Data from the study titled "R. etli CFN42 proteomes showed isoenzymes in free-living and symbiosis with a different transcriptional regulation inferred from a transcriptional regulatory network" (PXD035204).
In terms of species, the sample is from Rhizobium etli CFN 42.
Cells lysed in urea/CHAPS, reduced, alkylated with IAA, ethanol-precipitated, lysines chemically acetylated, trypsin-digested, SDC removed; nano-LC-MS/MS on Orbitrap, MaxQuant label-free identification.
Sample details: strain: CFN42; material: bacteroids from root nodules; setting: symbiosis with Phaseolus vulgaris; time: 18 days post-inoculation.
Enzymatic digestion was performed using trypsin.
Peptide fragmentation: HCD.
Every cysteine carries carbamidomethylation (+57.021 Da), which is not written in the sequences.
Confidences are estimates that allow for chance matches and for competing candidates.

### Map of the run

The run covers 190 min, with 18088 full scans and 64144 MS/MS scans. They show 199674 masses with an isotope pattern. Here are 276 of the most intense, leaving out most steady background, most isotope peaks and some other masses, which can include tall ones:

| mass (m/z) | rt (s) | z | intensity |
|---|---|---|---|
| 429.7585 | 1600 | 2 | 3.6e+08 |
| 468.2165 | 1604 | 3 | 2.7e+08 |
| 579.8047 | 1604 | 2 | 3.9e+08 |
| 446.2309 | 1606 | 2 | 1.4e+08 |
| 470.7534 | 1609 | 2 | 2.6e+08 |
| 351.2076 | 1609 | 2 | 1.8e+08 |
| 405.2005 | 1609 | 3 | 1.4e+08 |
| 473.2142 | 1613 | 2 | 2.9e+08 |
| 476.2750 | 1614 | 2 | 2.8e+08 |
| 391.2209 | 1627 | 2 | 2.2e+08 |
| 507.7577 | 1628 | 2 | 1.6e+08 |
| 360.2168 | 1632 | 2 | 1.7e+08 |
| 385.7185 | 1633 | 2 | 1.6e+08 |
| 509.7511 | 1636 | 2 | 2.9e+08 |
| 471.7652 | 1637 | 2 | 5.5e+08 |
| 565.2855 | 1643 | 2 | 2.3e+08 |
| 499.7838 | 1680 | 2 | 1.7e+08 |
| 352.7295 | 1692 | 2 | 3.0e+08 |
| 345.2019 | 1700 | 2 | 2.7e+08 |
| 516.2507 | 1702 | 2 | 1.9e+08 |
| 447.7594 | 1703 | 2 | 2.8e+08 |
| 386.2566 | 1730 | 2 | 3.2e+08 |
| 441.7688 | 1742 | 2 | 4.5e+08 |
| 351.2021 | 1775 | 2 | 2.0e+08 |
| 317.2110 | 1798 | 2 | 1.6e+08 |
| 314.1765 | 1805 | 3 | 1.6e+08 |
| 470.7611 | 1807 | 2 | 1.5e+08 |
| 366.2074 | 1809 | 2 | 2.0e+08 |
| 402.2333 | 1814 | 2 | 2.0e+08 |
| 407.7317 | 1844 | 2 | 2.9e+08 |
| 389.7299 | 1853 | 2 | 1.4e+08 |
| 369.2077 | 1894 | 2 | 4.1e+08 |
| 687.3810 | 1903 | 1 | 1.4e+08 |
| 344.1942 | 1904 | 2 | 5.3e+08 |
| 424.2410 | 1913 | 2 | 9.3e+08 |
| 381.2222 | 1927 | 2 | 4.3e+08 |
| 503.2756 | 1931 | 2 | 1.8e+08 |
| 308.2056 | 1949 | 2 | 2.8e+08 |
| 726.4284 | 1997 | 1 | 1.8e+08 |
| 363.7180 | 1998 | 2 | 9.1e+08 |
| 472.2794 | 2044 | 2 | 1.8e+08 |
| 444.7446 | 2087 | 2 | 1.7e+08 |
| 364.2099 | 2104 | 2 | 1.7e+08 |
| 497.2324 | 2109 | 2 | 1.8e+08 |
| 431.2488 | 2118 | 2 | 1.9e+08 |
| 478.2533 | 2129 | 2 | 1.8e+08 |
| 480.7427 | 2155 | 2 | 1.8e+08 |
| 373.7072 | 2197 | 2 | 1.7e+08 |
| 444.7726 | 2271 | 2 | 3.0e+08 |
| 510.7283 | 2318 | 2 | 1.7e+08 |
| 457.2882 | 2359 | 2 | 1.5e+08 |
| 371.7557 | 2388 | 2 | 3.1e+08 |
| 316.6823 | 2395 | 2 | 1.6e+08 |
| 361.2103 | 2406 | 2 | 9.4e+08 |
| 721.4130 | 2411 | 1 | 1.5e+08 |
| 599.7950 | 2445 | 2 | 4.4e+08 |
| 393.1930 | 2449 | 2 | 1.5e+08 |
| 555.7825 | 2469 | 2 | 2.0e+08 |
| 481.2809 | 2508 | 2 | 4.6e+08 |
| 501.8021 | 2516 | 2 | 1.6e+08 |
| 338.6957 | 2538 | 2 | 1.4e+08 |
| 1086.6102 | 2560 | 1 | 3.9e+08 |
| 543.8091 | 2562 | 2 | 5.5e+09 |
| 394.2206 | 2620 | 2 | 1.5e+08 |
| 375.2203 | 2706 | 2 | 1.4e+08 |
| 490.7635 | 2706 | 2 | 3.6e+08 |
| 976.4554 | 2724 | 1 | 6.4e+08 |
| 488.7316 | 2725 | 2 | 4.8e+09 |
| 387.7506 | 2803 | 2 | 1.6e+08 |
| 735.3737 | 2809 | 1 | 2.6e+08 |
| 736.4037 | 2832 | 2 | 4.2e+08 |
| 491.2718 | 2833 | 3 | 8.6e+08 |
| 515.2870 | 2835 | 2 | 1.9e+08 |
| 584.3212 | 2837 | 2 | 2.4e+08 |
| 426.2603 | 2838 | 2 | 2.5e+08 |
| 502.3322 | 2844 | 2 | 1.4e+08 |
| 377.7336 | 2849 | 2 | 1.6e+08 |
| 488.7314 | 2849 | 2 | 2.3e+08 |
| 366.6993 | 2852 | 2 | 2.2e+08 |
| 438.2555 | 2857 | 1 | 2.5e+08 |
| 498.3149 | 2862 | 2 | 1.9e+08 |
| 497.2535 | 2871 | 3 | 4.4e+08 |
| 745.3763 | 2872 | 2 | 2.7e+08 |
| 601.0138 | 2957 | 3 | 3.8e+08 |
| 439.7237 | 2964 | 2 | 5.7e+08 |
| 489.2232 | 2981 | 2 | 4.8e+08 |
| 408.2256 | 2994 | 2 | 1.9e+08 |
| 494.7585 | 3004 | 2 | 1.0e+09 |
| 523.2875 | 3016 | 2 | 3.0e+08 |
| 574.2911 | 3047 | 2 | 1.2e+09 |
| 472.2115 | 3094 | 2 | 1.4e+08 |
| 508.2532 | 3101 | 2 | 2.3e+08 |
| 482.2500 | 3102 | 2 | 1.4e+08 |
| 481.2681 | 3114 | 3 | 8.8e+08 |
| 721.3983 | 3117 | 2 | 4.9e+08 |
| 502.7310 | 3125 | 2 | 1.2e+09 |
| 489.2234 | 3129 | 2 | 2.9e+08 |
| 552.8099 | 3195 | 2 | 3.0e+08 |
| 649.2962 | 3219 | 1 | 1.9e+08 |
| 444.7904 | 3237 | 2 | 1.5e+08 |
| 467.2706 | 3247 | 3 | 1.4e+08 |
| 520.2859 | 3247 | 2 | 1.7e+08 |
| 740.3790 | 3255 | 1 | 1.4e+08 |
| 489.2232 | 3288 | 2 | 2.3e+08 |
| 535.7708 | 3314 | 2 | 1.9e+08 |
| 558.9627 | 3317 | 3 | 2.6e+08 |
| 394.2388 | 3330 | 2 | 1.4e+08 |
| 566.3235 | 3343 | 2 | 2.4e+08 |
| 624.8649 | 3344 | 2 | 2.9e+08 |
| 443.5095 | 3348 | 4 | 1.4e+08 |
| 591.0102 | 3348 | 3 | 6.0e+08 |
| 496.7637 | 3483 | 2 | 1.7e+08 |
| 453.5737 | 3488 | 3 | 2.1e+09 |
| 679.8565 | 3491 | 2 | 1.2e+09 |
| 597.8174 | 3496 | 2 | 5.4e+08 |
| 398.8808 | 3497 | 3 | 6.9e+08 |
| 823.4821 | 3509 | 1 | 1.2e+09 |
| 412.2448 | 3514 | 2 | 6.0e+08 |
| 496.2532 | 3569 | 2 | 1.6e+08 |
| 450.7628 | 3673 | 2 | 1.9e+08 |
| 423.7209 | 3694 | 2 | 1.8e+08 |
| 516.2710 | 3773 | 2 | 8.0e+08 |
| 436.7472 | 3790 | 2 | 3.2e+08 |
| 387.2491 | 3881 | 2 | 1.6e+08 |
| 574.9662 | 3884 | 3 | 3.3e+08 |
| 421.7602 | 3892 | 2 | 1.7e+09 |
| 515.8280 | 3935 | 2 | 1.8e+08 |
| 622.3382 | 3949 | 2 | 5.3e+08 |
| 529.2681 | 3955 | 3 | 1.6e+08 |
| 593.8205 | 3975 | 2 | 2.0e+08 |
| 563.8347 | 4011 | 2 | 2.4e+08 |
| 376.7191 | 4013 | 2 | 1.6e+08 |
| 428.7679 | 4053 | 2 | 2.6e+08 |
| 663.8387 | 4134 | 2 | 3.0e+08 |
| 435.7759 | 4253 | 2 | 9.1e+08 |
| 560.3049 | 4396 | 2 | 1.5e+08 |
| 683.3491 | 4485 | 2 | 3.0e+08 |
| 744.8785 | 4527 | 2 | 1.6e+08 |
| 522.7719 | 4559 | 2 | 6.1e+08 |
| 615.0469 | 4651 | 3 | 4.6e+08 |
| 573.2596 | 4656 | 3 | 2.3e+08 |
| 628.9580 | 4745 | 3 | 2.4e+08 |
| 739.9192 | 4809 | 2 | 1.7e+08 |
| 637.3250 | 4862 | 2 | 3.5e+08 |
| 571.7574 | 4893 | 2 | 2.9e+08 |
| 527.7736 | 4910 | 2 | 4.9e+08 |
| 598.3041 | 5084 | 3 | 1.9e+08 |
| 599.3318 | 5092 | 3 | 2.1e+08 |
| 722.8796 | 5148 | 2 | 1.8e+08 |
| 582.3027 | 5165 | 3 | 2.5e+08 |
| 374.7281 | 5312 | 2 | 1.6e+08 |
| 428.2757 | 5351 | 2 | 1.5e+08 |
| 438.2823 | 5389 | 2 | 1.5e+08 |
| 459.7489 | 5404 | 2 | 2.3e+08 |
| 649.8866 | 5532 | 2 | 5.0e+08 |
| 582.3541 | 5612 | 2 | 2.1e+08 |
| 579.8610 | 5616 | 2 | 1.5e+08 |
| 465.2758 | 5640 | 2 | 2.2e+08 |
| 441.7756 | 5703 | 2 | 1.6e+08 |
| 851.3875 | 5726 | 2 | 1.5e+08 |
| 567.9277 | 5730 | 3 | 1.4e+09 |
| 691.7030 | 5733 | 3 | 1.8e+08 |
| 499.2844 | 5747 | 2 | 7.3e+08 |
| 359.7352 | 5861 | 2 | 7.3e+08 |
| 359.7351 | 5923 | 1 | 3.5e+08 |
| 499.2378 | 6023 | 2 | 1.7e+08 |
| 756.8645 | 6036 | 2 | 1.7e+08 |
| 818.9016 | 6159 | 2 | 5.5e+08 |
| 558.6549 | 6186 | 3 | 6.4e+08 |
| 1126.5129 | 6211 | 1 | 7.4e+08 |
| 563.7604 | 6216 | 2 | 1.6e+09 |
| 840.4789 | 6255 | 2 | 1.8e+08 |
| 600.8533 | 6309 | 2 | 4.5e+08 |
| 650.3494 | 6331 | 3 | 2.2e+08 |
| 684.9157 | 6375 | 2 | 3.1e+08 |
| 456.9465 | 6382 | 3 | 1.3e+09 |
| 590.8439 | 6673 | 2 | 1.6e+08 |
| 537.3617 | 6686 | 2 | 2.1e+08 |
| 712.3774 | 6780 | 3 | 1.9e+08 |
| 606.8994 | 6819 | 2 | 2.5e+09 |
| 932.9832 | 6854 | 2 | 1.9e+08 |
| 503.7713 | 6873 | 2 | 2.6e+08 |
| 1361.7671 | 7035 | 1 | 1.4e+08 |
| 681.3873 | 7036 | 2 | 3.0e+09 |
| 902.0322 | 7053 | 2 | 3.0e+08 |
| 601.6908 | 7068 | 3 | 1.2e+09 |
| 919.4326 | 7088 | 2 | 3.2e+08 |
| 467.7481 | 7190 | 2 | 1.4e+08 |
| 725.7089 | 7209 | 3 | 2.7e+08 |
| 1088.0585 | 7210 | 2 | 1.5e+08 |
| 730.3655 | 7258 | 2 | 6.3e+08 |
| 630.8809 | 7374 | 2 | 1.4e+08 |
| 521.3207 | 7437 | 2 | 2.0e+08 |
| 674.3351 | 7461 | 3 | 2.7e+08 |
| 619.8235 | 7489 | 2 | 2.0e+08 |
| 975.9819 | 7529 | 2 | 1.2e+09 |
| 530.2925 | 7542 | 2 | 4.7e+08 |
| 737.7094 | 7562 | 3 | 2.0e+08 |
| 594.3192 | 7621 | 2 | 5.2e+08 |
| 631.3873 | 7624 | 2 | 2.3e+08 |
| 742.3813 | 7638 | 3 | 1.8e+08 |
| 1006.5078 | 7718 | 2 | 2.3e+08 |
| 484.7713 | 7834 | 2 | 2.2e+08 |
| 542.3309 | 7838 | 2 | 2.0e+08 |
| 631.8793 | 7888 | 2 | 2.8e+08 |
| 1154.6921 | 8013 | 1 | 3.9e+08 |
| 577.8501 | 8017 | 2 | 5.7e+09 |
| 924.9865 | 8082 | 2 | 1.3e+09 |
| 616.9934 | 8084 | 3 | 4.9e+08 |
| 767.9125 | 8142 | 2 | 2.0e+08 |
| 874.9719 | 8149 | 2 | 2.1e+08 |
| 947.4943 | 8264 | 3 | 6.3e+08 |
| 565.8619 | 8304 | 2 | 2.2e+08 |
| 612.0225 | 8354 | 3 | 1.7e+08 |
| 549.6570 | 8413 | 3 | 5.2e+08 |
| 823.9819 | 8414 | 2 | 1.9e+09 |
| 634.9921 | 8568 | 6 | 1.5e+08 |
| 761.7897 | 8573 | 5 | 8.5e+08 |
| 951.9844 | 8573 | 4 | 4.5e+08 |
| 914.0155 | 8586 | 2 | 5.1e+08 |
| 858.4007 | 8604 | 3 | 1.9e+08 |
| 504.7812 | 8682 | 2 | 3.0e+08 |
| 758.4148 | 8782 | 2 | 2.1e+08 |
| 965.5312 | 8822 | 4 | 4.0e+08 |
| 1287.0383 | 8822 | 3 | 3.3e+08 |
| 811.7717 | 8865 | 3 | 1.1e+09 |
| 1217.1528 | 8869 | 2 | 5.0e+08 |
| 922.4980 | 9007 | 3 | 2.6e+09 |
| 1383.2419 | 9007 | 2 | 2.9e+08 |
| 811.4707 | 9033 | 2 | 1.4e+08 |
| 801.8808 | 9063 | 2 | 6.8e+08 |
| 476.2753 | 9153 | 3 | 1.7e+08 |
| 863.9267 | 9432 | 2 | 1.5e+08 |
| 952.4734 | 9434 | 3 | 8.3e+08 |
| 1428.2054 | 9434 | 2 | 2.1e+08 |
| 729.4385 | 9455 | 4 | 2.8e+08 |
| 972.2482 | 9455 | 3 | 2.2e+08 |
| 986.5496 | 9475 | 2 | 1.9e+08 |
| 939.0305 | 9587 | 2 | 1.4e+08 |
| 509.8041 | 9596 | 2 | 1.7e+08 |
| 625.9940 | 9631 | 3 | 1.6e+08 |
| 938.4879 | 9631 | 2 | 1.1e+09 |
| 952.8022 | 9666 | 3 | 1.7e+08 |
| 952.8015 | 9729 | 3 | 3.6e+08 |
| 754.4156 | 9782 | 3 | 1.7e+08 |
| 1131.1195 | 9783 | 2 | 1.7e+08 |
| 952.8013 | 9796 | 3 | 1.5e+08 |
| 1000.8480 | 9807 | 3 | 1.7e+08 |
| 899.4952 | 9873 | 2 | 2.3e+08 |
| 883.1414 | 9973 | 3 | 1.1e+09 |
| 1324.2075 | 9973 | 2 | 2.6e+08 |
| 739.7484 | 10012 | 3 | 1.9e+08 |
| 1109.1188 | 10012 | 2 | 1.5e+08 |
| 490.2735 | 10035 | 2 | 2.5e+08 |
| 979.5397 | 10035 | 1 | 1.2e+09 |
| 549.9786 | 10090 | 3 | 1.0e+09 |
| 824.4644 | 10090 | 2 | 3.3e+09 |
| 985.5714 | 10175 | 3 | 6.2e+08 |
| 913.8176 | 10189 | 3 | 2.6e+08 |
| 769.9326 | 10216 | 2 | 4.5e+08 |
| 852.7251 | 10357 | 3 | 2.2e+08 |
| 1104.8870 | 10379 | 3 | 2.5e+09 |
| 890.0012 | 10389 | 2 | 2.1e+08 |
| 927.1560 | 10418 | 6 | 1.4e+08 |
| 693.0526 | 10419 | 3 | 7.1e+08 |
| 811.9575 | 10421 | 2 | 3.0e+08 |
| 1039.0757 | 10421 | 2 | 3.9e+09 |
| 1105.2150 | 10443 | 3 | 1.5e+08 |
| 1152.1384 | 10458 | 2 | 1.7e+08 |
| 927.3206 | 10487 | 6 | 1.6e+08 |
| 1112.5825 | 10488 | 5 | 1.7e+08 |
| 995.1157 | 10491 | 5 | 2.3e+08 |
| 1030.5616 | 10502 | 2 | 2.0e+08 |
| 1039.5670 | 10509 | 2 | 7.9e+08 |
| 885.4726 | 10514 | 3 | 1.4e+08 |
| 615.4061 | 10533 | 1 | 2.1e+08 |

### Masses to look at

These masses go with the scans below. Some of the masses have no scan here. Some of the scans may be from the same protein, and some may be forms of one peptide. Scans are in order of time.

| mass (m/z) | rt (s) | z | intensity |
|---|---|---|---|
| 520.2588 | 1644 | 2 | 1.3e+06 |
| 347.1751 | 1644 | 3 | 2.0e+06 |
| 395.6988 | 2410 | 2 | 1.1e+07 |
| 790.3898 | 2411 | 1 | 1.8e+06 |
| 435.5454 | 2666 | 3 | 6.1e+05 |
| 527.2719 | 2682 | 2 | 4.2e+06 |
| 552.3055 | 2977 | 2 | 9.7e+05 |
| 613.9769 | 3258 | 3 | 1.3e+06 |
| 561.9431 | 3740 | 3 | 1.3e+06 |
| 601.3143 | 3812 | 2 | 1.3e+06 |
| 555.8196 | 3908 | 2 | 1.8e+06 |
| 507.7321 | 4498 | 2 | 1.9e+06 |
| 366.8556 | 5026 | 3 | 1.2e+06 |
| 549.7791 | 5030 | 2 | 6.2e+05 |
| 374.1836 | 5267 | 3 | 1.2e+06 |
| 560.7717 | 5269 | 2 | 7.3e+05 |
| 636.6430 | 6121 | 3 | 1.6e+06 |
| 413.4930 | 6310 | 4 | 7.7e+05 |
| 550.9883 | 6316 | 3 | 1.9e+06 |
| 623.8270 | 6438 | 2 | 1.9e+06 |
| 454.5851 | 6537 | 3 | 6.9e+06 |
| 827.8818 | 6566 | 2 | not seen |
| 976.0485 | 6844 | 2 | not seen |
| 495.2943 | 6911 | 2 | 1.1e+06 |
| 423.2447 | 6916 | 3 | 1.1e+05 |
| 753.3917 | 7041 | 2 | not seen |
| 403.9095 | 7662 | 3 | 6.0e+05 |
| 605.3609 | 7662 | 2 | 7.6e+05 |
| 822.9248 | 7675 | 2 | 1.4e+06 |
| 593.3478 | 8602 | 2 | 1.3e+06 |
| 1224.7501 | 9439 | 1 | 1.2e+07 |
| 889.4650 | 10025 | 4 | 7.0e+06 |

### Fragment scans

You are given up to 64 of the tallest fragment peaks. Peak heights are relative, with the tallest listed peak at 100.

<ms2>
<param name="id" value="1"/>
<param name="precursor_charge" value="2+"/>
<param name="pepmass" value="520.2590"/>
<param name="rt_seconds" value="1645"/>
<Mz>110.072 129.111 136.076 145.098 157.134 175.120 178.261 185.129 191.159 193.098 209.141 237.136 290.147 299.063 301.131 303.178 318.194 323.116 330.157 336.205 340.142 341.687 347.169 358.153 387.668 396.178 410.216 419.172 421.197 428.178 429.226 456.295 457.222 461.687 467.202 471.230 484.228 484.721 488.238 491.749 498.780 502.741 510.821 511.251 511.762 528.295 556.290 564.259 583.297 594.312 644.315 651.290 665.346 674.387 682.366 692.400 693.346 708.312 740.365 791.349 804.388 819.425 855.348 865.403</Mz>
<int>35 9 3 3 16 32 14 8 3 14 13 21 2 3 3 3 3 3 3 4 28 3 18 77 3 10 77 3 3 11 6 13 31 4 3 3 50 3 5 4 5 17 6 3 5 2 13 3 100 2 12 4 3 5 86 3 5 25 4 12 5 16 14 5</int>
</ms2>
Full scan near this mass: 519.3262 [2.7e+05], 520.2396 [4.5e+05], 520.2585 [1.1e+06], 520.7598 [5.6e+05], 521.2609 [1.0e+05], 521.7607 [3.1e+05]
Peptide: GYHVVHGDR
Chance of being right: 0.99
Fragment ions:
* 110.072 = imm H
* 136.076 = imm Y
* 175.120 = y1
* 193.098 = a2
* 209.141 = int(HV-CO)
* 237.136 = int(HV)
* 290.147 = y2
* 301.131 = int(YH)
* 330.157 = a3
* 336.205 = int(HVV)
* 340.142 = b3-H2O
* 341.687 = y6^2
* 347.169 = y3
* 358.153 = b3
* 410.216 = y7^2
* 429.226 = a4
* 457.222 = b4
* 467.202 = y4-NH3
* 484.228 = y4
* 491.749 = y8^2
* 511.251 = precursor-H2O^2
* 528.295 = a5
* 556.290 = b5
* 583.297 = y5
* 665.346 = y6-NH3
* 682.366 = y6
* 693.346 = b6
* 819.425 = y7
* 865.403 = b8
Further peaks fit a co-eluting peptide: ALM(ox)GSNM(ox)QR/2 at m/z 520.24, with b2 185.129, y2 303.178, y4 564.259, y5 651.290, y6 708.312, y7 855.348

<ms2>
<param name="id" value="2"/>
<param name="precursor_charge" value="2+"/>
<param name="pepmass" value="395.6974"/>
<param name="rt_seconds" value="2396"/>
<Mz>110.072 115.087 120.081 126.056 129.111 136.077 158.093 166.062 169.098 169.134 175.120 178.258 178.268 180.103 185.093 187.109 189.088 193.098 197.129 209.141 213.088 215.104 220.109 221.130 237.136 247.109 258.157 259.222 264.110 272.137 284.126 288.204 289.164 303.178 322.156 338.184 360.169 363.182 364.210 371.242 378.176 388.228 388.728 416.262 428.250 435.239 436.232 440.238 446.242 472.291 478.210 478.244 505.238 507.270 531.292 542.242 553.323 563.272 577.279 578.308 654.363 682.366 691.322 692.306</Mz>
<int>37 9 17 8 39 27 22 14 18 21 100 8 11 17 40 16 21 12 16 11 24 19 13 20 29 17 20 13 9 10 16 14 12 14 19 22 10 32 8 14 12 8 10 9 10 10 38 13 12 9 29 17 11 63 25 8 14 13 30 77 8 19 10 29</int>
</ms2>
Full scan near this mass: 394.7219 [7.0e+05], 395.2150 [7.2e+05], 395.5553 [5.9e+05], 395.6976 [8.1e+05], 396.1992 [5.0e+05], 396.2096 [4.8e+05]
Peptide: DPAAFNR
Chance of being right: 0.99
Fragment ions:
* 120.081 = imm F
* 158.093 = y1-NH3
* 175.120 = y1
* 185.093 = a2
* 213.088 = b2
* 272.137 = y2-NH3
* 284.126 = b3
* 289.164 = y2
* 338.184 = y6^2
* 436.232 = y3
* 507.270 = y4
* 578.308 = y5

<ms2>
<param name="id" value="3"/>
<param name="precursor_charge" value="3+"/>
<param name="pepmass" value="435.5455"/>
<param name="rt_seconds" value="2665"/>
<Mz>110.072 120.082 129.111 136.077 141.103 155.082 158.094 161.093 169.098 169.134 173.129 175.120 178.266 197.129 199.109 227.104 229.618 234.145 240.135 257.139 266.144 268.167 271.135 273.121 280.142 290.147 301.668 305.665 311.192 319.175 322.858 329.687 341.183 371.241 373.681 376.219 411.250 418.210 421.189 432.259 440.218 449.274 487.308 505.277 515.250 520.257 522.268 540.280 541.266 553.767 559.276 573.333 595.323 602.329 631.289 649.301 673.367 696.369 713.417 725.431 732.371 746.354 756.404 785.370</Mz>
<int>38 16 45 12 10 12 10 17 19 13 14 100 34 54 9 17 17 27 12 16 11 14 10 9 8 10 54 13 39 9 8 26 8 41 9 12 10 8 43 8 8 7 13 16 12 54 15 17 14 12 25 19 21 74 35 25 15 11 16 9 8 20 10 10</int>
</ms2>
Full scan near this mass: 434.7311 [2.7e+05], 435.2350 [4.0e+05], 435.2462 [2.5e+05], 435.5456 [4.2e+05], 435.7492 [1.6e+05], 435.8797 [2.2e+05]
Peptide: none found

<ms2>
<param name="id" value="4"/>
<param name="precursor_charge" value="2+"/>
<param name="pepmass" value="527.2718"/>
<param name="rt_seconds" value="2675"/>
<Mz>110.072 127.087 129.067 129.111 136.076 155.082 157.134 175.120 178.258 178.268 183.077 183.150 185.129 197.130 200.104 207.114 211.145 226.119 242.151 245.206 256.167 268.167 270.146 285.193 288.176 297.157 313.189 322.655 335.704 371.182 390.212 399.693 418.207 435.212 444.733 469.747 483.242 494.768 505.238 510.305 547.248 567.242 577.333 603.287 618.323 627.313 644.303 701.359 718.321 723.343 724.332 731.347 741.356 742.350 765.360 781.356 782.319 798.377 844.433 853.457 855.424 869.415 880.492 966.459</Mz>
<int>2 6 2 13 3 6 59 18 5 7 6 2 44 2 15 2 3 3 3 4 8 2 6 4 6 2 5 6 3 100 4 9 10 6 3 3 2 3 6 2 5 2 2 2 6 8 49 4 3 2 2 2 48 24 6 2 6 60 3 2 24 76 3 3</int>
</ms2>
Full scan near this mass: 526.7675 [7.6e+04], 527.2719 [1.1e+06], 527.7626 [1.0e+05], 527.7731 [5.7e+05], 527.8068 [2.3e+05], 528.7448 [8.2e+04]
Peptide: ALAGPPEGADR
Chance of being right: 0.99
Fragment ions:
* 127.087 = int(GP-CO)
* 129.067 = int(AG)
* 155.082 = int(GP)
* 157.134 = a2
* 175.120 = y1
* 185.129 = b2
* 226.119 = int(AGP)
* 242.151 = int(LAG)
* 256.167 = b3
* 285.193 = a4
* 313.189 = b4
* 322.655 = y6^2
* 371.182 = y7^2
* 399.693 = y8^2
* 418.207 = y4
* 435.212 = y9^2
* 483.242 = y10-NH3^2
* 547.248 = y5
* 567.242 = int(PPEGAD)
* 618.323 = b7-H2O
* 644.303 = y6
* 723.343 = y7-H2O
* 724.332 = y7-NH3
* 741.356 = y7
* 781.356 = y8-NH3
* 798.377 = y8
* 869.415 = y9

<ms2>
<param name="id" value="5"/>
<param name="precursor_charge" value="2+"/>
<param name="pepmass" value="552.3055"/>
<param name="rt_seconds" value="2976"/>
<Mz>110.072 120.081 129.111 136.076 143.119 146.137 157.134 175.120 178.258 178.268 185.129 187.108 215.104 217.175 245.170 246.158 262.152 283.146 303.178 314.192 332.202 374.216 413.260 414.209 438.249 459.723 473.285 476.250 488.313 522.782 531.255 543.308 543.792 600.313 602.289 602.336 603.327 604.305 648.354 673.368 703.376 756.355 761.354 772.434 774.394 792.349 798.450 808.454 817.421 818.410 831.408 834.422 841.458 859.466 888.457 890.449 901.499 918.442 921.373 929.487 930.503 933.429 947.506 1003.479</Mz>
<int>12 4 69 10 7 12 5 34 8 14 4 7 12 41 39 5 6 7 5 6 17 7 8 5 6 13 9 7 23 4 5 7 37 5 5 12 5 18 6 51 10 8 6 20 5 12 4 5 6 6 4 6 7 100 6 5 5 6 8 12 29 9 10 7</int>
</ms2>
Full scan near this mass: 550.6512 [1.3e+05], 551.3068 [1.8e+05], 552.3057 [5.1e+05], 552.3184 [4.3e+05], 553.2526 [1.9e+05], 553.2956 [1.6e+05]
Peptide: RLGELQTMR
Chance of being right: 0.70
Fragment ions:
* 175.120 = y1
* 438.249 = b4-H2O
* 543.308 = precursor-H2O^2
* 543.792 = precursor-NH3^2
* 648.354 = y5
* 798.450 = b7
* 834.422 = y7
* 901.499 = a8
* 929.487 = b8
* 947.506 = y8

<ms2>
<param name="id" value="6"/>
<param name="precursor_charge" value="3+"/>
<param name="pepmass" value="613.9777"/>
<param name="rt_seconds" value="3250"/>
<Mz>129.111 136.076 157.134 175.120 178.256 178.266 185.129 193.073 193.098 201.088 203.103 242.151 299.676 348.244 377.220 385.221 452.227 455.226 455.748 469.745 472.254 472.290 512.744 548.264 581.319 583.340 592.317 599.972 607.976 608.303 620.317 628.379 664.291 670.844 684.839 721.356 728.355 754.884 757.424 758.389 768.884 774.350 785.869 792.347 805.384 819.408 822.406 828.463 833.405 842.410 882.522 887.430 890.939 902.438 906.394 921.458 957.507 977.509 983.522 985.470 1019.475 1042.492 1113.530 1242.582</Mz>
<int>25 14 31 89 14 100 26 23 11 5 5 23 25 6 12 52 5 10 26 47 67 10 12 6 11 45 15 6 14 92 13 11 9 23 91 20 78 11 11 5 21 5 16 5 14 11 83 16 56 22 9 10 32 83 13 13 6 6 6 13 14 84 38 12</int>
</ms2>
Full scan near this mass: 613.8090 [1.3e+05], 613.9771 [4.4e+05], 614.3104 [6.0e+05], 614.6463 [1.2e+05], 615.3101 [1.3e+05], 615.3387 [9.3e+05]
Peptide: RLDGRPNEPGFEPAER
Chance of being right: 0.99
Fragment ions:
* 175.120 = y1
* 201.088 = int(AE)
* 299.676 = b5^2
* 385.221 = b3
* 455.226 = y4-NH3
* 469.745 = b8^2
* 472.254 = y4
* 581.319 = b5-NH3
* 607.976 = precursor-H2O^3
* 608.303 = precursor-NH3^3
* 620.317 = b11^2
* 684.839 = b12^2
* 728.355 = y13^2
* 768.884 = b14^2
* 785.869 = y14^2
* 805.384 = y7
* 833.405 = b15^2
* 842.410 = y15^2
* 902.438 = y8
* 921.458 = b8-NH3
* 1242.582 = y11

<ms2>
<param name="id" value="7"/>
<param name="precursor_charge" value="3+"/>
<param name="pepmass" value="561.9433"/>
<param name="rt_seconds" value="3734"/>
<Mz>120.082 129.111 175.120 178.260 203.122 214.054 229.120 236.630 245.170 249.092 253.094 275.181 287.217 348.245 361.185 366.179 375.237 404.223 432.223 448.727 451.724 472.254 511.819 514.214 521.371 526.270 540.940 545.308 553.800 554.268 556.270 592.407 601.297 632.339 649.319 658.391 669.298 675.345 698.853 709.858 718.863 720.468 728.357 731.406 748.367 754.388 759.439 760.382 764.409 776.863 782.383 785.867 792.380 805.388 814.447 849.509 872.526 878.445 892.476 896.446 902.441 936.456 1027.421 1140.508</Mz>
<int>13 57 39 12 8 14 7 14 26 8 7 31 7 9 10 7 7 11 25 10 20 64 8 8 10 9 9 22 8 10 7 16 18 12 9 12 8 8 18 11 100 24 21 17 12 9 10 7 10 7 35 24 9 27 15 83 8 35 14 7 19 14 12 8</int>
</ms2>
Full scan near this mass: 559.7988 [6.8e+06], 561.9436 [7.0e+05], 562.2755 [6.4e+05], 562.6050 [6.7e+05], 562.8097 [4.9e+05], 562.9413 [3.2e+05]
Relative to scan 6, the neutral mass is about 156.10 Da lighter. Recurring here: scan 6's y1, y4, y7, y8, y13^2 and y14^2. Shifted by that mass: that scan's b3 to 229.120 (b2 here).
Peptide: LDGRPNEPGFEPAER
Chance of being right: 0.99
Fragment ions:
* 120.082 = imm F
* 175.120 = y1
* 229.120 = b2
* 236.630 = y4^2
* 451.724 = y8^2
* 472.254 = y4
* 556.270 = precursor-NH3^3
* 601.297 = y5
* 728.357 = y13^2
* 748.367 = y6
* 754.388 = a7
* 776.863 = y14-H2O^2
* 782.383 = b7
* 785.867 = y14^2
* 805.388 = y7
* 902.441 = y8
* 936.456 = b9

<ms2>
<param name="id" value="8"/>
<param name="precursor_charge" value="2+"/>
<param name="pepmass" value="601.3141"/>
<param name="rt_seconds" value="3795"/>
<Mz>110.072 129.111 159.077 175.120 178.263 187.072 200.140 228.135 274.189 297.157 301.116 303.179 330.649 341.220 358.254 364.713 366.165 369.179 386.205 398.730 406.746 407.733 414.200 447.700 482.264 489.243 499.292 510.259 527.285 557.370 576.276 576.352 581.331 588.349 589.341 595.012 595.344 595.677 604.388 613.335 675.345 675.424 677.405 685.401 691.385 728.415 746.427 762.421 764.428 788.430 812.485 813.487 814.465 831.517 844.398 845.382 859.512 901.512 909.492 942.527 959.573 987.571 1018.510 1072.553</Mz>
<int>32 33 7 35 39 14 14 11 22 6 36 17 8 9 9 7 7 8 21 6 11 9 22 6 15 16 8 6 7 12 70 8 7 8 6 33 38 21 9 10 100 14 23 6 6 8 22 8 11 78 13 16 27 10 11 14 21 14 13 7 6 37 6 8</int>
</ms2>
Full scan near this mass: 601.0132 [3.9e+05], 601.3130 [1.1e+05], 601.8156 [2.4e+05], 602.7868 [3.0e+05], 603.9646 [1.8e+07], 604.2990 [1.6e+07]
Peptide: GENLLVSGEQR
Chance of being right: 0.99
Fragment ions:
* 159.077 = a2
* 175.120 = y1
* 187.072 = b2
* 301.116 = b3
* 303.179 = y2
* 341.220 = int(NLL)
* 386.205 = y7-NH3^2
* 414.200 = b4
* 489.243 = y4
* 499.292 = a5
* 510.259 = b5-NH3
* 527.285 = b5
* 576.276 = y5
* 675.345 = y6
* 788.430 = y7
* 901.512 = y8

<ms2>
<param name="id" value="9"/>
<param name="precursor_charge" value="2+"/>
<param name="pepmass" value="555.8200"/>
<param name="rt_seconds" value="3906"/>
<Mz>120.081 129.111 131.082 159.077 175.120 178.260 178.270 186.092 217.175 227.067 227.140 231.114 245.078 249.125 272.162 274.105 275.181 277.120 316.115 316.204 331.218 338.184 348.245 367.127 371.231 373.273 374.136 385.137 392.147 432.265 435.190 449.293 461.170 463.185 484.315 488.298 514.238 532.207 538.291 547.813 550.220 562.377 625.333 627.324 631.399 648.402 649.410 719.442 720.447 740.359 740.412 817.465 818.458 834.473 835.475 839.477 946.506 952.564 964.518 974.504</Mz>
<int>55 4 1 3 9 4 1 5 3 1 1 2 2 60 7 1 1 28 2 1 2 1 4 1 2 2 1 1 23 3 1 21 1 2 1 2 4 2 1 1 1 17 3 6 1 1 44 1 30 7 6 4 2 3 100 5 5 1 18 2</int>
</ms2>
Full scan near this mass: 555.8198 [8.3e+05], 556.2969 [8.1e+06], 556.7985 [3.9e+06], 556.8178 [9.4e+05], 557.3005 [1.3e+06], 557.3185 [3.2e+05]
Peptide: SALVLISHDR
Chance of being right: 0.90
Fragment ions:
* 131.082 = a2
* 159.077 = b2
* 175.120 = y1
* 272.162 = b3
* 371.231 = b4
* 484.315 = b5
* 514.238 = y4
* 627.324 = y5
* 740.412 = y6
* 839.477 = y7
* 952.564 = y8

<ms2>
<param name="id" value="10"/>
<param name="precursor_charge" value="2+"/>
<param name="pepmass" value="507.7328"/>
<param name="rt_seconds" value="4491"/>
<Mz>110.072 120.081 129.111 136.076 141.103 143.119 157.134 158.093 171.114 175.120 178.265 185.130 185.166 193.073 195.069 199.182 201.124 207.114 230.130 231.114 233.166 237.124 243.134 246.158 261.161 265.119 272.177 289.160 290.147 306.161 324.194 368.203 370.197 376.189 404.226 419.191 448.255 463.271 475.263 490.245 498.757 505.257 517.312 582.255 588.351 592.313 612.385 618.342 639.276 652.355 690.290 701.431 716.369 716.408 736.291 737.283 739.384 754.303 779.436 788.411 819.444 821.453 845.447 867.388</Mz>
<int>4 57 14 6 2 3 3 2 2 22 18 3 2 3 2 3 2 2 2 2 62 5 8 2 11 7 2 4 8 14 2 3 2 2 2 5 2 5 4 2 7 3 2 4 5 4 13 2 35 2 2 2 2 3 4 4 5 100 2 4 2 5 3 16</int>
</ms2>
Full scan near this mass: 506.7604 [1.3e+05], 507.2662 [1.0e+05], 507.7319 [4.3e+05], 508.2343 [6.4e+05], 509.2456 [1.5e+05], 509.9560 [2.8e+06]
Peptide: FLDGYEDR
Chance of being right: 0.99
Fragment ions:
* 120.081 = imm F
* 136.076 = imm Y
* 158.093 = y1-NH3
* 175.120 = y1
* 233.166 = a2
* 261.161 = b2
* 290.147 = y2
* 376.189 = b3
* 419.191 = y3
* 582.255 = y4
* 639.276 = y5
* 736.291 = y6-H2O
* 737.283 = y6-NH3
* 754.303 = y6
* 867.388 = y7

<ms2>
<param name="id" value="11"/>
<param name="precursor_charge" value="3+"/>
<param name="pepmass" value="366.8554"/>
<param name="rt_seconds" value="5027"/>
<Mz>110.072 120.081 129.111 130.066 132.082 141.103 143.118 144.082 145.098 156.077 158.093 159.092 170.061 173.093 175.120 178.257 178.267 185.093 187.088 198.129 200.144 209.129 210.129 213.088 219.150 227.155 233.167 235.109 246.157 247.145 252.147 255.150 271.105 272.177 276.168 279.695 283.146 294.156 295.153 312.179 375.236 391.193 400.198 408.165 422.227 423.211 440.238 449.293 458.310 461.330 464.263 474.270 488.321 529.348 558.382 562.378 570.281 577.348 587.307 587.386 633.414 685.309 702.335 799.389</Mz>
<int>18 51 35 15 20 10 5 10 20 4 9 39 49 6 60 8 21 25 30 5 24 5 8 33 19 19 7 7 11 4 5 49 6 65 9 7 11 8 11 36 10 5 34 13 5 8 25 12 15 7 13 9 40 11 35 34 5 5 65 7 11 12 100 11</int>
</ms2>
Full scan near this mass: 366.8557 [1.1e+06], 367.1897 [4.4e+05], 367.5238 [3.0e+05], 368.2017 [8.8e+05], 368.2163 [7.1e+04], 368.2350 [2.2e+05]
Peptide: WIPDFQHR
Chance of being right: 0.99
Fragment ions:
* 110.072 = imm H
* 120.081 = imm F
* 158.093 = y1-NH3
* 159.092 = imm W
* 175.120 = y1
* 185.093 = int(PD-CO)
* 213.088 = int(PD)
* 272.177 = a2
* 294.156 = y4^2
* 295.153 = y2-NH3
* 312.179 = y2
* 391.193 = y6-H2O^2
* 400.198 = y6^2
* 422.227 = y3-H2O
* 423.211 = y3-NH3
* 440.238 = y3
* 570.281 = y4-NH3
* 587.307 = y4
* 685.309 = y5-NH3
* 702.335 = y5
* 799.389 = y6

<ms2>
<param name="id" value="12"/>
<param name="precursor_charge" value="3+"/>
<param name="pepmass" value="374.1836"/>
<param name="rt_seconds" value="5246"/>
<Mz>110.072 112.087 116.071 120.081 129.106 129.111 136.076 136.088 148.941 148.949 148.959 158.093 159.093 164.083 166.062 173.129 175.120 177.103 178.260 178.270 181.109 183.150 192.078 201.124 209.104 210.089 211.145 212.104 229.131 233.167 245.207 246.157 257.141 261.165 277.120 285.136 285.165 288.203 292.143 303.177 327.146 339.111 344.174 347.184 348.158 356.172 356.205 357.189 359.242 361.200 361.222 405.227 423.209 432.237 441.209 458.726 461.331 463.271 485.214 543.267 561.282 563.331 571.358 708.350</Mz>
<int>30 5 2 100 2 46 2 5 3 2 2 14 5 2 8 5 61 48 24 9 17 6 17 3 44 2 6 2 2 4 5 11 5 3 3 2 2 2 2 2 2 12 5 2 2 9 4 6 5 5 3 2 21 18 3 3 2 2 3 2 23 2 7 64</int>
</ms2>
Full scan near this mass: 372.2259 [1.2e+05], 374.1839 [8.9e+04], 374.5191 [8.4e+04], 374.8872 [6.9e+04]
Peptide: GFAHFEAWR
Chance of being right: 0.99
Fragment ions:
* 110.072 = imm H
* 112.087 = imm R-NH3
* 120.081 = imm F
* 158.093 = y1-NH3
* 159.093 = imm W
* 175.120 = y1
* 177.103 = a2
* 181.109 = int(AH-CO)
* 209.104 = int(AH)
* 257.141 = int(HF-CO)
* 277.120 = int(FE)
* 285.136 = int(HF)
* 344.174 = y2-NH3
* 348.158 = int(FEA)
* 356.172 = int(FAH)
* 361.200 = y2
* 423.209 = y6^2
* 432.237 = y3
* 458.726 = y7^2
* 485.214 = int(AHFE)
* 543.267 = y4-H2O
* 561.282 = y4
* 708.350 = y5

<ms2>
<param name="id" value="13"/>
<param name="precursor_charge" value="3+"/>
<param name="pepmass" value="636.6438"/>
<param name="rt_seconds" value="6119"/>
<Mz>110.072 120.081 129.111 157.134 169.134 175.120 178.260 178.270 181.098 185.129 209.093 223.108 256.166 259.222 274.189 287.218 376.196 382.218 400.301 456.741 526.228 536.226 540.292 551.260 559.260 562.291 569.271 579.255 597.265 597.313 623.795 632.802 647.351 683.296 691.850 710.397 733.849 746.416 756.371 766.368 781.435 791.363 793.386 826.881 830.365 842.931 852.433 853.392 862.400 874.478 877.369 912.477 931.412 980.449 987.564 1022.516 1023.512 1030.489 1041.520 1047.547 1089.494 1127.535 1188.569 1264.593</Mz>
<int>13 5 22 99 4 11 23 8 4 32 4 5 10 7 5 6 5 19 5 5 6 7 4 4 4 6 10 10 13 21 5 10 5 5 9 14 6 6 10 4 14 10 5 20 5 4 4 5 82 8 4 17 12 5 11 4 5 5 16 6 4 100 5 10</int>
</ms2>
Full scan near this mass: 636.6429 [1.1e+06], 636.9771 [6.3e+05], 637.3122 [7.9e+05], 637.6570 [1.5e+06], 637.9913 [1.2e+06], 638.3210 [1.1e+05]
Peptide: AIAADTTHPVTFFCGGSR
Chance of being right: 0.99
Fragment ions:
* 110.072 = imm H
* 120.081 = imm F
* 157.134 = a2
* 175.120 = y1
* 185.129 = b2
* 256.166 = b3
* 376.196 = y4
* 536.226 = y5
* 623.795 = y11-H2O^2
* 632.802 = y11^2
* 683.296 = y6
* 733.849 = y13^2
* 791.363 = y14^2
* 826.881 = y15^2
* 830.365 = y7
* 853.392 = y16-H2O^2
* 862.400 = y16^2
* 931.412 = y8
* 1030.489 = y9
* 1127.535 = y10
* 1264.593 = y11

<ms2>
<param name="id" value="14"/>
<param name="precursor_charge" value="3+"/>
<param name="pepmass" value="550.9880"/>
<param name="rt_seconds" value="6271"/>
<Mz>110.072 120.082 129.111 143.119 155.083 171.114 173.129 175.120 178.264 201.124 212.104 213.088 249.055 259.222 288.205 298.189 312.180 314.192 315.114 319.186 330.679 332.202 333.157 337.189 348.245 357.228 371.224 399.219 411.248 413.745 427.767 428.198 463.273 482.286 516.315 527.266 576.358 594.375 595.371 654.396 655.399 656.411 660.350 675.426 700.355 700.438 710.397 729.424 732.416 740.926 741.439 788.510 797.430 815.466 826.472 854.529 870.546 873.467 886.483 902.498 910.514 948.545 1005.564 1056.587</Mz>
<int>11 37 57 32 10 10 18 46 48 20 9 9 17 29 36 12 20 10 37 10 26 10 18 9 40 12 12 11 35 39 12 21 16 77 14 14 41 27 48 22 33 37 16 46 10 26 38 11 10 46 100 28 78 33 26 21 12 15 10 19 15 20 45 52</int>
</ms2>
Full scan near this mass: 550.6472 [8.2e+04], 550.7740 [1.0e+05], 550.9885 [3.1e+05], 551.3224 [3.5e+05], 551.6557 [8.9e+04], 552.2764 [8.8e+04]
Peptide: AVGRPIFLSDLAVHR
Chance of being right: 0.99
Fragment ions:
* 110.072 = imm H
* 120.082 = imm F
* 143.119 = a2
* 171.114 = b2
* 173.129 = int(LS-CO)
* 175.120 = y1
* 201.124 = int(LS)
* 298.189 = y5^2
* 312.180 = y2
* 371.224 = b7^2
* 399.219 = y7^2
* 411.248 = y3
* 427.767 = b8^2
* 482.286 = y4
* 594.375 = b6
* 595.371 = y5
* 710.397 = y6
* 732.416 = y13-NH3^2
* 740.926 = y13^2
* 741.439 = b7
* 797.430 = y7
* 854.529 = b8
* 910.514 = y8
* 1056.587 = b10

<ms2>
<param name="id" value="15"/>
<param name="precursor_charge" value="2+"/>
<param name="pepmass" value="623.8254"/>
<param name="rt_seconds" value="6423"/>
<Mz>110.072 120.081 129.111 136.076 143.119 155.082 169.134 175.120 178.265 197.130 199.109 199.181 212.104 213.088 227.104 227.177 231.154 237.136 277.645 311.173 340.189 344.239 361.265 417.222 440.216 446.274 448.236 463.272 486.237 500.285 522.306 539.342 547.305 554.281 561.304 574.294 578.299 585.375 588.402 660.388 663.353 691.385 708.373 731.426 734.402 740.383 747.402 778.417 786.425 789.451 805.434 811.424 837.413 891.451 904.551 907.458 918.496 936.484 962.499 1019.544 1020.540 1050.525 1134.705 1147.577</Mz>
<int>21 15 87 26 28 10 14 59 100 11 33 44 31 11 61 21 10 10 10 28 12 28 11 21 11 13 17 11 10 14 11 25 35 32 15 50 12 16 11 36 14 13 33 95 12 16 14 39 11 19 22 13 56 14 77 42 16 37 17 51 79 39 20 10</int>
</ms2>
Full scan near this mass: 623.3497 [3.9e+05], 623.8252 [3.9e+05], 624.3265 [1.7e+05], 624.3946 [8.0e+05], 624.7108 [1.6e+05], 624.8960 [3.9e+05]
Peptide: VPNVEFDAISR
Chance of being right: 0.99
Fragment ions:
* 120.081 = imm F
* 169.134 = a2
* 175.120 = y1
* 197.130 = b2
* 311.173 = b3
* 440.216 = int(PNVE)
* 446.274 = y4
* 561.304 = y5
* 574.294 = y10^2
* 708.373 = y6
* 837.413 = y7
* 936.484 = y8
* 1050.525 = y9
* 1147.577 = y10

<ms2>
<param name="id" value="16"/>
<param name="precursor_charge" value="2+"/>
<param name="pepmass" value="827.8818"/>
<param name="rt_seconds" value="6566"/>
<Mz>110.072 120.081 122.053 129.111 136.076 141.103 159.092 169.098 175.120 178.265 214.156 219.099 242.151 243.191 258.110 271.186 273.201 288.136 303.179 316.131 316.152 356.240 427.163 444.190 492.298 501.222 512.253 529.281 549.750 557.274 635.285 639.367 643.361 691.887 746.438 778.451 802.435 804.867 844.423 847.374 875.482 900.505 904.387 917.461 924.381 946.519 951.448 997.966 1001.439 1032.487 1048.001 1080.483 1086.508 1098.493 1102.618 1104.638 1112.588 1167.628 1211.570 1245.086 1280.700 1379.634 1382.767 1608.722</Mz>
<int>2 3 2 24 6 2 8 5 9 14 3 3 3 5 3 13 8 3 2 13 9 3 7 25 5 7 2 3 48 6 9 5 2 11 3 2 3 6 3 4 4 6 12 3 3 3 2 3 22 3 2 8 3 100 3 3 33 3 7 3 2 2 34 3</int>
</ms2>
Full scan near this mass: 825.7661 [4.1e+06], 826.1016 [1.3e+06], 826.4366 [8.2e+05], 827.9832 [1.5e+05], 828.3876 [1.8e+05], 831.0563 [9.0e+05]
Peptide: WEQLPPGPDAEMER
Chance of being right: 0.99
Fragment ions:
* 159.092 = imm W
* 175.120 = y1
* 214.156 = int(QL-CO)
* 242.151 = int(QL)
* 258.110 = int(EQ)
* 288.136 = a2
* 316.131 = b2
* 427.163 = b3-NH3
* 444.190 = b3
* 501.222 = y9^2
* 529.281 = a4
* 549.750 = y10^2
* 557.274 = b4
* 635.285 = y5
* 904.387 = y8
* 1001.439 = y9
* 1080.483 = y10-H2O
* 1098.493 = y10
* 1211.570 = y11

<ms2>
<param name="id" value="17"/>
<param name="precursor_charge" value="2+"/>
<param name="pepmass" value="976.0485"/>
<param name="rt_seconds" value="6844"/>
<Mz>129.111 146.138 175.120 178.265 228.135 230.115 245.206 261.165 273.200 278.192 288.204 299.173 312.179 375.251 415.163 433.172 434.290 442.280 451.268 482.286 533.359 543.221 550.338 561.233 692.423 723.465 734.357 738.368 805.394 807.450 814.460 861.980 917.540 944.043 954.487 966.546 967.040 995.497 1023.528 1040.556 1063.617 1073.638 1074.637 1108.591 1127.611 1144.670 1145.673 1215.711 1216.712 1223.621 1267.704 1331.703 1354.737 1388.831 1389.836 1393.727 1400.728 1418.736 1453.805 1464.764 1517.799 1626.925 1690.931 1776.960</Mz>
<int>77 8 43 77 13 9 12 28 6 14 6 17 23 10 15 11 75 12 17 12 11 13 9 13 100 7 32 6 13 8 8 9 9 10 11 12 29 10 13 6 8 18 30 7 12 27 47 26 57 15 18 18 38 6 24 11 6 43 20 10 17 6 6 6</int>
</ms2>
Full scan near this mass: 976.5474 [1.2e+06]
Peptide: NLAIGLSQLPESERPAVR as its M+1 isotope
Chance of being right: 0.85
Fragment ions:
* 175.120 = y1
* 228.135 = b2
* 299.173 = b3
* 442.280 = y4
* 451.268 = b5-H2O
* 814.460 = y7
* 861.980 = y16^2
* 966.546 = precursor-H2O^2
* 967.040 = precursor-NH3^2
* 1023.528 = y9-NH3
* 1040.556 = y9

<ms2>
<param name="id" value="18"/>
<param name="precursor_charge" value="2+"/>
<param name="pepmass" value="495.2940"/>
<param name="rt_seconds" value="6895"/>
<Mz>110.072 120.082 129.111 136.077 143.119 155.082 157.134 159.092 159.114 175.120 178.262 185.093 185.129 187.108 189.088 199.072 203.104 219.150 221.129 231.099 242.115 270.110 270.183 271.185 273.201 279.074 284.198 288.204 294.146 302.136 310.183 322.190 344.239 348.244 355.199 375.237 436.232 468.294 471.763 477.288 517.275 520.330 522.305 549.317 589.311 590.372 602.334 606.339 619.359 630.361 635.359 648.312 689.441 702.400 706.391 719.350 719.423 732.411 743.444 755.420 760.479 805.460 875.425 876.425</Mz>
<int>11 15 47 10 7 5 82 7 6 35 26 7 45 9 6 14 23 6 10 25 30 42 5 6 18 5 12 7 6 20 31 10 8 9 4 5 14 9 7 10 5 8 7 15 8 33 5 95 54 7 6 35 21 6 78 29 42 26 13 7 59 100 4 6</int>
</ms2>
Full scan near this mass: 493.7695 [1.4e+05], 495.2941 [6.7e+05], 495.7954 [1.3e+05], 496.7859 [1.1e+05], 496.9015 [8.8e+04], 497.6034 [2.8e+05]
Peptide: AIVSPFSIR
Chance of being right: 0.99
Fragment ions:
* 120.082 = imm F
* 157.134 = a2
* 175.120 = y1
* 185.129 = b2
* 284.198 = b3
* 288.204 = y2
* 310.183 = y5^2
* 375.237 = y3
* 522.305 = y4
* 602.334 = y5-NH3
* 619.359 = y5
* 706.391 = y6
* 805.460 = y7

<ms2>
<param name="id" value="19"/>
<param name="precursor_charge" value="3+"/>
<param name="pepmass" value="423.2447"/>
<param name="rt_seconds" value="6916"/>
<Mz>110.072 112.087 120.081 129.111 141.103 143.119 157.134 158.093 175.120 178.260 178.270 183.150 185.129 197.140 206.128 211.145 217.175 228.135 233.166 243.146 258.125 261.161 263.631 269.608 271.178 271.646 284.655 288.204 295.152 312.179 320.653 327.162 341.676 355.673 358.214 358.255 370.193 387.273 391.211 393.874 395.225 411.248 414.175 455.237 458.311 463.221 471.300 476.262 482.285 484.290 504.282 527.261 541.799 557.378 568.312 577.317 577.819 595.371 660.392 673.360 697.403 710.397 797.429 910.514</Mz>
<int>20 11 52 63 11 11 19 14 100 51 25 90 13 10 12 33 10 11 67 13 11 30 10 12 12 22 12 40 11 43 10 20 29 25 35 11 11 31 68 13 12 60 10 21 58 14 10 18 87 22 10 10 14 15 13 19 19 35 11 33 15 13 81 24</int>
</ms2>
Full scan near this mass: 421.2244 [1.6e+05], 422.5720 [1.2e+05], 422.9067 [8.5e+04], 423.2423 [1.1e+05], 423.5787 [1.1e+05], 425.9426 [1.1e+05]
Against scan 14, the neutral mass is about 383.23 Da lighter. The peaks in common include scan 14's y1, y2, y3, y4, y5, y6, y7 and y8. Moved by the same mass: scan 14's b6 to 211.145 (b2 here), b7 to 358.214 (b3 here), b8 to 471.300 (b4 here), b10 to 673.360 (b6 here).
Peptide: PIFLSDLAVHR
Chance of being right: 0.99
Fragment ions:
* 110.072 = imm H
* 112.087 = imm R-NH3
* 120.081 = imm F
* 157.134 = int(LA-CO)
* 158.093 = y1-NH3
* 175.120 = y1
* 183.150 = a2
* 185.129 = int(LA)
* 206.128 = y3^2
* 211.145 = b2
* 233.166 = int(IF-CO)
* 261.161 = int(IF)
* 295.152 = y2-NH3
* 312.179 = y2
* 358.214 = b3
* 411.248 = y3
* 463.221 = int(FLSD)
* 471.300 = b4
* 482.285 = y4
* 595.371 = y5
* 673.360 = b6
* 710.397 = y6
* 797.429 = y7
* 910.514 = y8

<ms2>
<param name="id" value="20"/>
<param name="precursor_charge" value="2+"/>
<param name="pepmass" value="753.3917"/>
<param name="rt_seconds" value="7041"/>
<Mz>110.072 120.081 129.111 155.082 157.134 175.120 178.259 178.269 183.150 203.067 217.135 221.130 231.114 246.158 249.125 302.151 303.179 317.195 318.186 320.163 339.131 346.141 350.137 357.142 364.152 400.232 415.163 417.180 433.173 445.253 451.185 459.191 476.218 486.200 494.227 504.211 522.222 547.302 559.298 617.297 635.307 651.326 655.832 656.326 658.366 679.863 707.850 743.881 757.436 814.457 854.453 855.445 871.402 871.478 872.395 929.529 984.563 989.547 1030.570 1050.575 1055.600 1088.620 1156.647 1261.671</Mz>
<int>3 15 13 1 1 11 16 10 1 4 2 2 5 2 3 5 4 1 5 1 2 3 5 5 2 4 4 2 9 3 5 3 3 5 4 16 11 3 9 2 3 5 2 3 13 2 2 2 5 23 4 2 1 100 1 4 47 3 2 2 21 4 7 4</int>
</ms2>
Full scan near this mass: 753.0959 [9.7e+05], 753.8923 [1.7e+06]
Peptide: SDFTAIGGVVNQAAR
Chance of being right: 0.99
Fragment ions:
* 120.081 = imm F
* 175.120 = y1
* 203.067 = b2
* 221.130 = int(FT-CO)
* 231.114 = int(FT-H2O)
* 246.158 = y2
* 249.125 = int(FT)
* 302.151 = int(FTA-H2O)
* 317.195 = y3
* 320.163 = int(FTA)
* 346.141 = int(DFT-H2O)
* 350.137 = b3
* 364.152 = int(DFT)
* 433.173 = b4-H2O
* 445.253 = y4
* 451.185 = b4
* 494.227 = a5
* 504.211 = b5-H2O
* 522.222 = b5
* 559.298 = y5
* 617.297 = b6-H2O
* 635.307 = b6
* 658.366 = y6
* 757.436 = y7
* 814.457 = y8
* 854.453 = y9-NH3
* 871.478 = y9
* 984.563 = y10
* 1055.600 = y11
* 1156.647 = y12

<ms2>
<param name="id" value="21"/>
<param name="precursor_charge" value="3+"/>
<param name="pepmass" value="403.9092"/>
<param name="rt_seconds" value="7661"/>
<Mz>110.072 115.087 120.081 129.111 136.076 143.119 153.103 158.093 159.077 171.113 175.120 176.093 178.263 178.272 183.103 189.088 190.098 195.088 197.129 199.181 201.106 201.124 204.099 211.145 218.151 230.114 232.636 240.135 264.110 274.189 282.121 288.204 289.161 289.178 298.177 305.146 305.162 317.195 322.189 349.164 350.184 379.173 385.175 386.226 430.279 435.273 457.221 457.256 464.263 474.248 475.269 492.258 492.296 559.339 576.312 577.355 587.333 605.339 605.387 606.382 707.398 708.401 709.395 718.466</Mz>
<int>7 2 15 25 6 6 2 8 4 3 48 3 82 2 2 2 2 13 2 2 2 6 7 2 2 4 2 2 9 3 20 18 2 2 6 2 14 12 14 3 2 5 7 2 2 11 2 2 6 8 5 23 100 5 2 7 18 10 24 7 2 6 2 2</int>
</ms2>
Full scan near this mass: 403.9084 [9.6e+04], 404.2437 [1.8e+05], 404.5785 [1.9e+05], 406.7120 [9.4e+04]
Peptide: GHSPLLIGLFR
Chance of being right: 0.99
Fragment ions:
* 110.072 = imm H
* 120.081 = imm F
* 143.119 = int(IG-CO)
* 158.093 = y1-NH3
* 171.113 = int(IG)
* 175.120 = y1
* 195.088 = b2
* 211.145 = int(PL)
* 264.110 = b3-H2O
* 282.121 = b3
* 298.177 = int(SPL)
* 305.162 = y2-NH3
* 322.189 = y2
* 379.173 = b4
* 435.273 = y3
* 464.263 = a5
* 474.248 = b5-H2O
* 475.269 = y4-NH3
* 492.258 = b5
* 492.296 = y4
* 587.333 = b6-H2O
* 605.339 = b6
* 718.466 = y6

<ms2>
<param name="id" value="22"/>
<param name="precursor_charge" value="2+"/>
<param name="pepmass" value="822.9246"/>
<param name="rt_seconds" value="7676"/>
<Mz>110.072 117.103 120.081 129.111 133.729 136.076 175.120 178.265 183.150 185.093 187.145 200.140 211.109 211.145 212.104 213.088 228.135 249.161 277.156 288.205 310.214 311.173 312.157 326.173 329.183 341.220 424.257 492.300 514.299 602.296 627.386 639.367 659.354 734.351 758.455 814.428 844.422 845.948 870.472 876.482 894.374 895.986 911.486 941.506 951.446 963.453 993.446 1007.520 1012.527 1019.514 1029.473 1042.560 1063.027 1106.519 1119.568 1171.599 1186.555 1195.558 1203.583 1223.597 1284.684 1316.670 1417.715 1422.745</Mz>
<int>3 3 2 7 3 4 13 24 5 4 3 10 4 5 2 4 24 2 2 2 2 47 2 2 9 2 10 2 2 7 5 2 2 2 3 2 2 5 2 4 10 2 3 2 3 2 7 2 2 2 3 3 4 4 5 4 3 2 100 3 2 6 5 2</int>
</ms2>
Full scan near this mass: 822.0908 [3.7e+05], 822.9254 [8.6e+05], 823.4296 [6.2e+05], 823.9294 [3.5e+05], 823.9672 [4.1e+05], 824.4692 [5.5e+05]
Peptide: NLTIPLVCTGAQSDR
Chance of being right: 0.99
Fragment ions:
* 175.120 = y1
* 183.150 = int(IP-CO)
* 200.140 = a2
* 211.109 = b2-NH3
* 211.145 = int(IP)
* 228.135 = b2
* 310.214 = int(PLV)
* 311.173 = b3-H2O
* 312.157 = b3-NH3
* 329.183 = b3
* 424.257 = b4-H2O
* 602.296 = y11^2
* 734.351 = y7
* 894.374 = y8
* 993.446 = y9
* 1186.555 = y11-NH3
* 1203.583 = y11
* 1316.670 = y12
* 1417.715 = y13
Further peaks fit a co-eluting peptide: VQLSSCVPATHLETAGADLPIER/3 at m/z 822.09, with b3 341.220, y4 514.299, y5 627.386, y8 870.472, y9 941.506, y10 1042.560, y11 1171.599, y12 1284.684

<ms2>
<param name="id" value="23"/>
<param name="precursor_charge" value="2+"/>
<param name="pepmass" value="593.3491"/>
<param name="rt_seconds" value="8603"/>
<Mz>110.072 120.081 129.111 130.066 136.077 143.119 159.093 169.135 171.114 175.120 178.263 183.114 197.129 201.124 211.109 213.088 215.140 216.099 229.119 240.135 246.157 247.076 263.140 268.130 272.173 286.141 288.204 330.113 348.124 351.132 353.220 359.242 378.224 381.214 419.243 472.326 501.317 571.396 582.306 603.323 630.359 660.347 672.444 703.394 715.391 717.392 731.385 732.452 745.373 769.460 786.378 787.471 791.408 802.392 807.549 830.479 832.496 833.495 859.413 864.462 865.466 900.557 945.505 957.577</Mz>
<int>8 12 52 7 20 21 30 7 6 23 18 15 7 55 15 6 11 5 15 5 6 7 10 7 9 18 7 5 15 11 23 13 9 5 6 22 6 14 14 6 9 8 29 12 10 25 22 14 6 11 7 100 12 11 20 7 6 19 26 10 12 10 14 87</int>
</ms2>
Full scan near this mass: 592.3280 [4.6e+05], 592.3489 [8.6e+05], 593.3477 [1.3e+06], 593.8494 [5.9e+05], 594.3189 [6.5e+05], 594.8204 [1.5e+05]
Peptide: EVGIDTVLAIR
Chance of being right: 0.99
Fragment ions:
* 143.119 = int(GI-CO)
* 171.114 = int(GI)
* 175.120 = y1
* 201.124 = a2
* 211.109 = b2-H2O
* 229.119 = b2
* 268.130 = b3-H2O
* 286.141 = b3
* 288.204 = y2
* 359.242 = y3
* 381.214 = b4-H2O
* 472.326 = y4
* 571.396 = y5
* 672.444 = y6
* 769.460 = y7-H2O
* 787.471 = y7
* 900.557 = y8
* 957.577 = y9
Further peaks fit a co-eluting peptide: ELDLSEALAAR/2 at m/z 594.32, with y2 246.157, y5 501.317, y6 630.359, y7 717.392, y8 830.479, y9 945.505

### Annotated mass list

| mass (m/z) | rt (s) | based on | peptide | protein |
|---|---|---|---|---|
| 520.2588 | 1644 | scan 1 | GYHVVHGDR | Hypothetical conserved protein (Q2K0C9) |
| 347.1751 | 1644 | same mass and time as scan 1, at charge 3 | GYHVVHGDR | Hypothetical conserved protein (Q2K0C9) |
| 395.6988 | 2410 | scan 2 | DPAAFNR | ABC transporter, ATP-binding protein (Q2K311) |
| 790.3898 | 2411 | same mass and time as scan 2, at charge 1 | DPAAFNR | ABC transporter, ATP-binding protein (Q2K311) |
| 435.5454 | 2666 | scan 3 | no label | - |
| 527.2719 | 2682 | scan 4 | ALAGPPEGADR | Hypothetical conserved protein (Q2K0C9) |
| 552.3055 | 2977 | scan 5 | RLGELQTMR (uncertain) | ABC transporter, ATP-binding protein (Q2K311), if the peptide is right |
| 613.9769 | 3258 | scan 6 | RLDGRPNEPGFEPAER | Hypothetical conserved protein (Q2K0C9) |
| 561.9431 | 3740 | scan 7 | LDGRPNEPGFEPAER | Hypothetical conserved protein (Q2K0C9) |
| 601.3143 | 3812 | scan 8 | GENLLVSGEQR | ABC transporter, ATP-binding protein (Q2K311) |
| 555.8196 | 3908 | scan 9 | SALVLISHDR | ABC transporter, ATP-binding protein (Q2K311) |
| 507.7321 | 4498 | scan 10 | FLDGYEDR | Probable alpha-glycosyltransferase protein (Q2KC66) |
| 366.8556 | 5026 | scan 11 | WIPDFQHR | Probable alpha-glycosyltransferase protein (Q2KC66) |
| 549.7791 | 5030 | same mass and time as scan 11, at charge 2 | WIPDFQHR | Probable alpha-glycosyltransferase protein (Q2KC66) |
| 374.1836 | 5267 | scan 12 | GFAHFEAWR | ABC transporter, ATP-binding protein (Q2K311) |
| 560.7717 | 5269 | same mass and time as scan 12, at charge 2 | GFAHFEAWR | ABC transporter, ATP-binding protein (Q2K311) |
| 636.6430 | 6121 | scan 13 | AIAADTTHPVTFFCGGSR | Hypothetical conserved protein (Q2K0C9) |
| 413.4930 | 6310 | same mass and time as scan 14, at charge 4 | AVGRPIFLSDLAVHR | Probable alpha-glycosyltransferase protein (Q2KC66) |
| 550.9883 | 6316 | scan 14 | AVGRPIFLSDLAVHR | Probable alpha-glycosyltransferase protein (Q2KC66) |
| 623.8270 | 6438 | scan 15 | VPNVEFDAISR | Hypothetical conserved protein (Q2KB52) |
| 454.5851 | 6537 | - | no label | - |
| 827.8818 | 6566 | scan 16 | WEQLPPGPDAEMER | Probable alpha-glycosyltransferase protein (Q2KC66) |
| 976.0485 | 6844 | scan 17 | NLAIGLSQLPESERPAVR as its M+1 isotope | Probable alpha-glycosyltransferase protein (Q2KC66) |
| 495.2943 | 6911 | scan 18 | AIVSPFSIR | ABC transporter, ATP-binding protein (Q2K311) |
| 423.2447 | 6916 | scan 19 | PIFLSDLAVHR | Probable alpha-glycosyltransferase protein (Q2KC66) |
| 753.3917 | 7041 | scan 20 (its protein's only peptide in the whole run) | SDFTAIGGVVNQAAR | Probable adenylate cyclase protein (Q2K752) (rests on one peptide) |
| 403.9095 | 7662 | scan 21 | GHSPLLIGLFR | Hypothetical conserved protein (Q2KB52) |
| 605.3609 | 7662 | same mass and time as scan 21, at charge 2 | GHSPLLIGLFR | Hypothetical conserved protein (Q2KB52) |
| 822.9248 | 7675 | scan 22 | NLTIPLVCTGAQSDR | Probable alpha-glycosyltransferase protein (Q2KC66) |
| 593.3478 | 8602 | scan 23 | EVGIDTVLAIR | Hypothetical conserved protein (Q2KB52) |
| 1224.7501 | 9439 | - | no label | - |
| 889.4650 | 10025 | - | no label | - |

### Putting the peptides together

- Scans 1, 4, 6, 7 and 13: 5 peptides of Hypothetical conserved protein (RHE_PE00137, Q2K0C9). These scans cover residues 49-57, 70-80, 97-114 and 139-154 of its 191 residues.
- Scans 2, 8, 9, 12 and 18: 5 peptides of ABC transporter, ATP-binding protein (RHE_CH04031, Q2K311). These scans cover residues 167-176, 200-208, 296-304, 372-382 and 569-575 of its 606 residues. Scan 5 may belong here too.
- Scans 10, 11, 14, 16, 17, 19 and 22: 7 peptides of Probable alpha-glycosyltransferase protein (RHE_CH00756, Q2KC66). These scans cover residues 29-46, 57-64, 111-118, 225-239, 300-314 and 340-353 of its 389 residues.
- Scans 15, 21 and 23: 3 peptides of Hypothetical conserved protein (RHE_CH01127, Q2KB52). These scans cover residues 16-26, 37-47 and 116-126 of its 213 residues.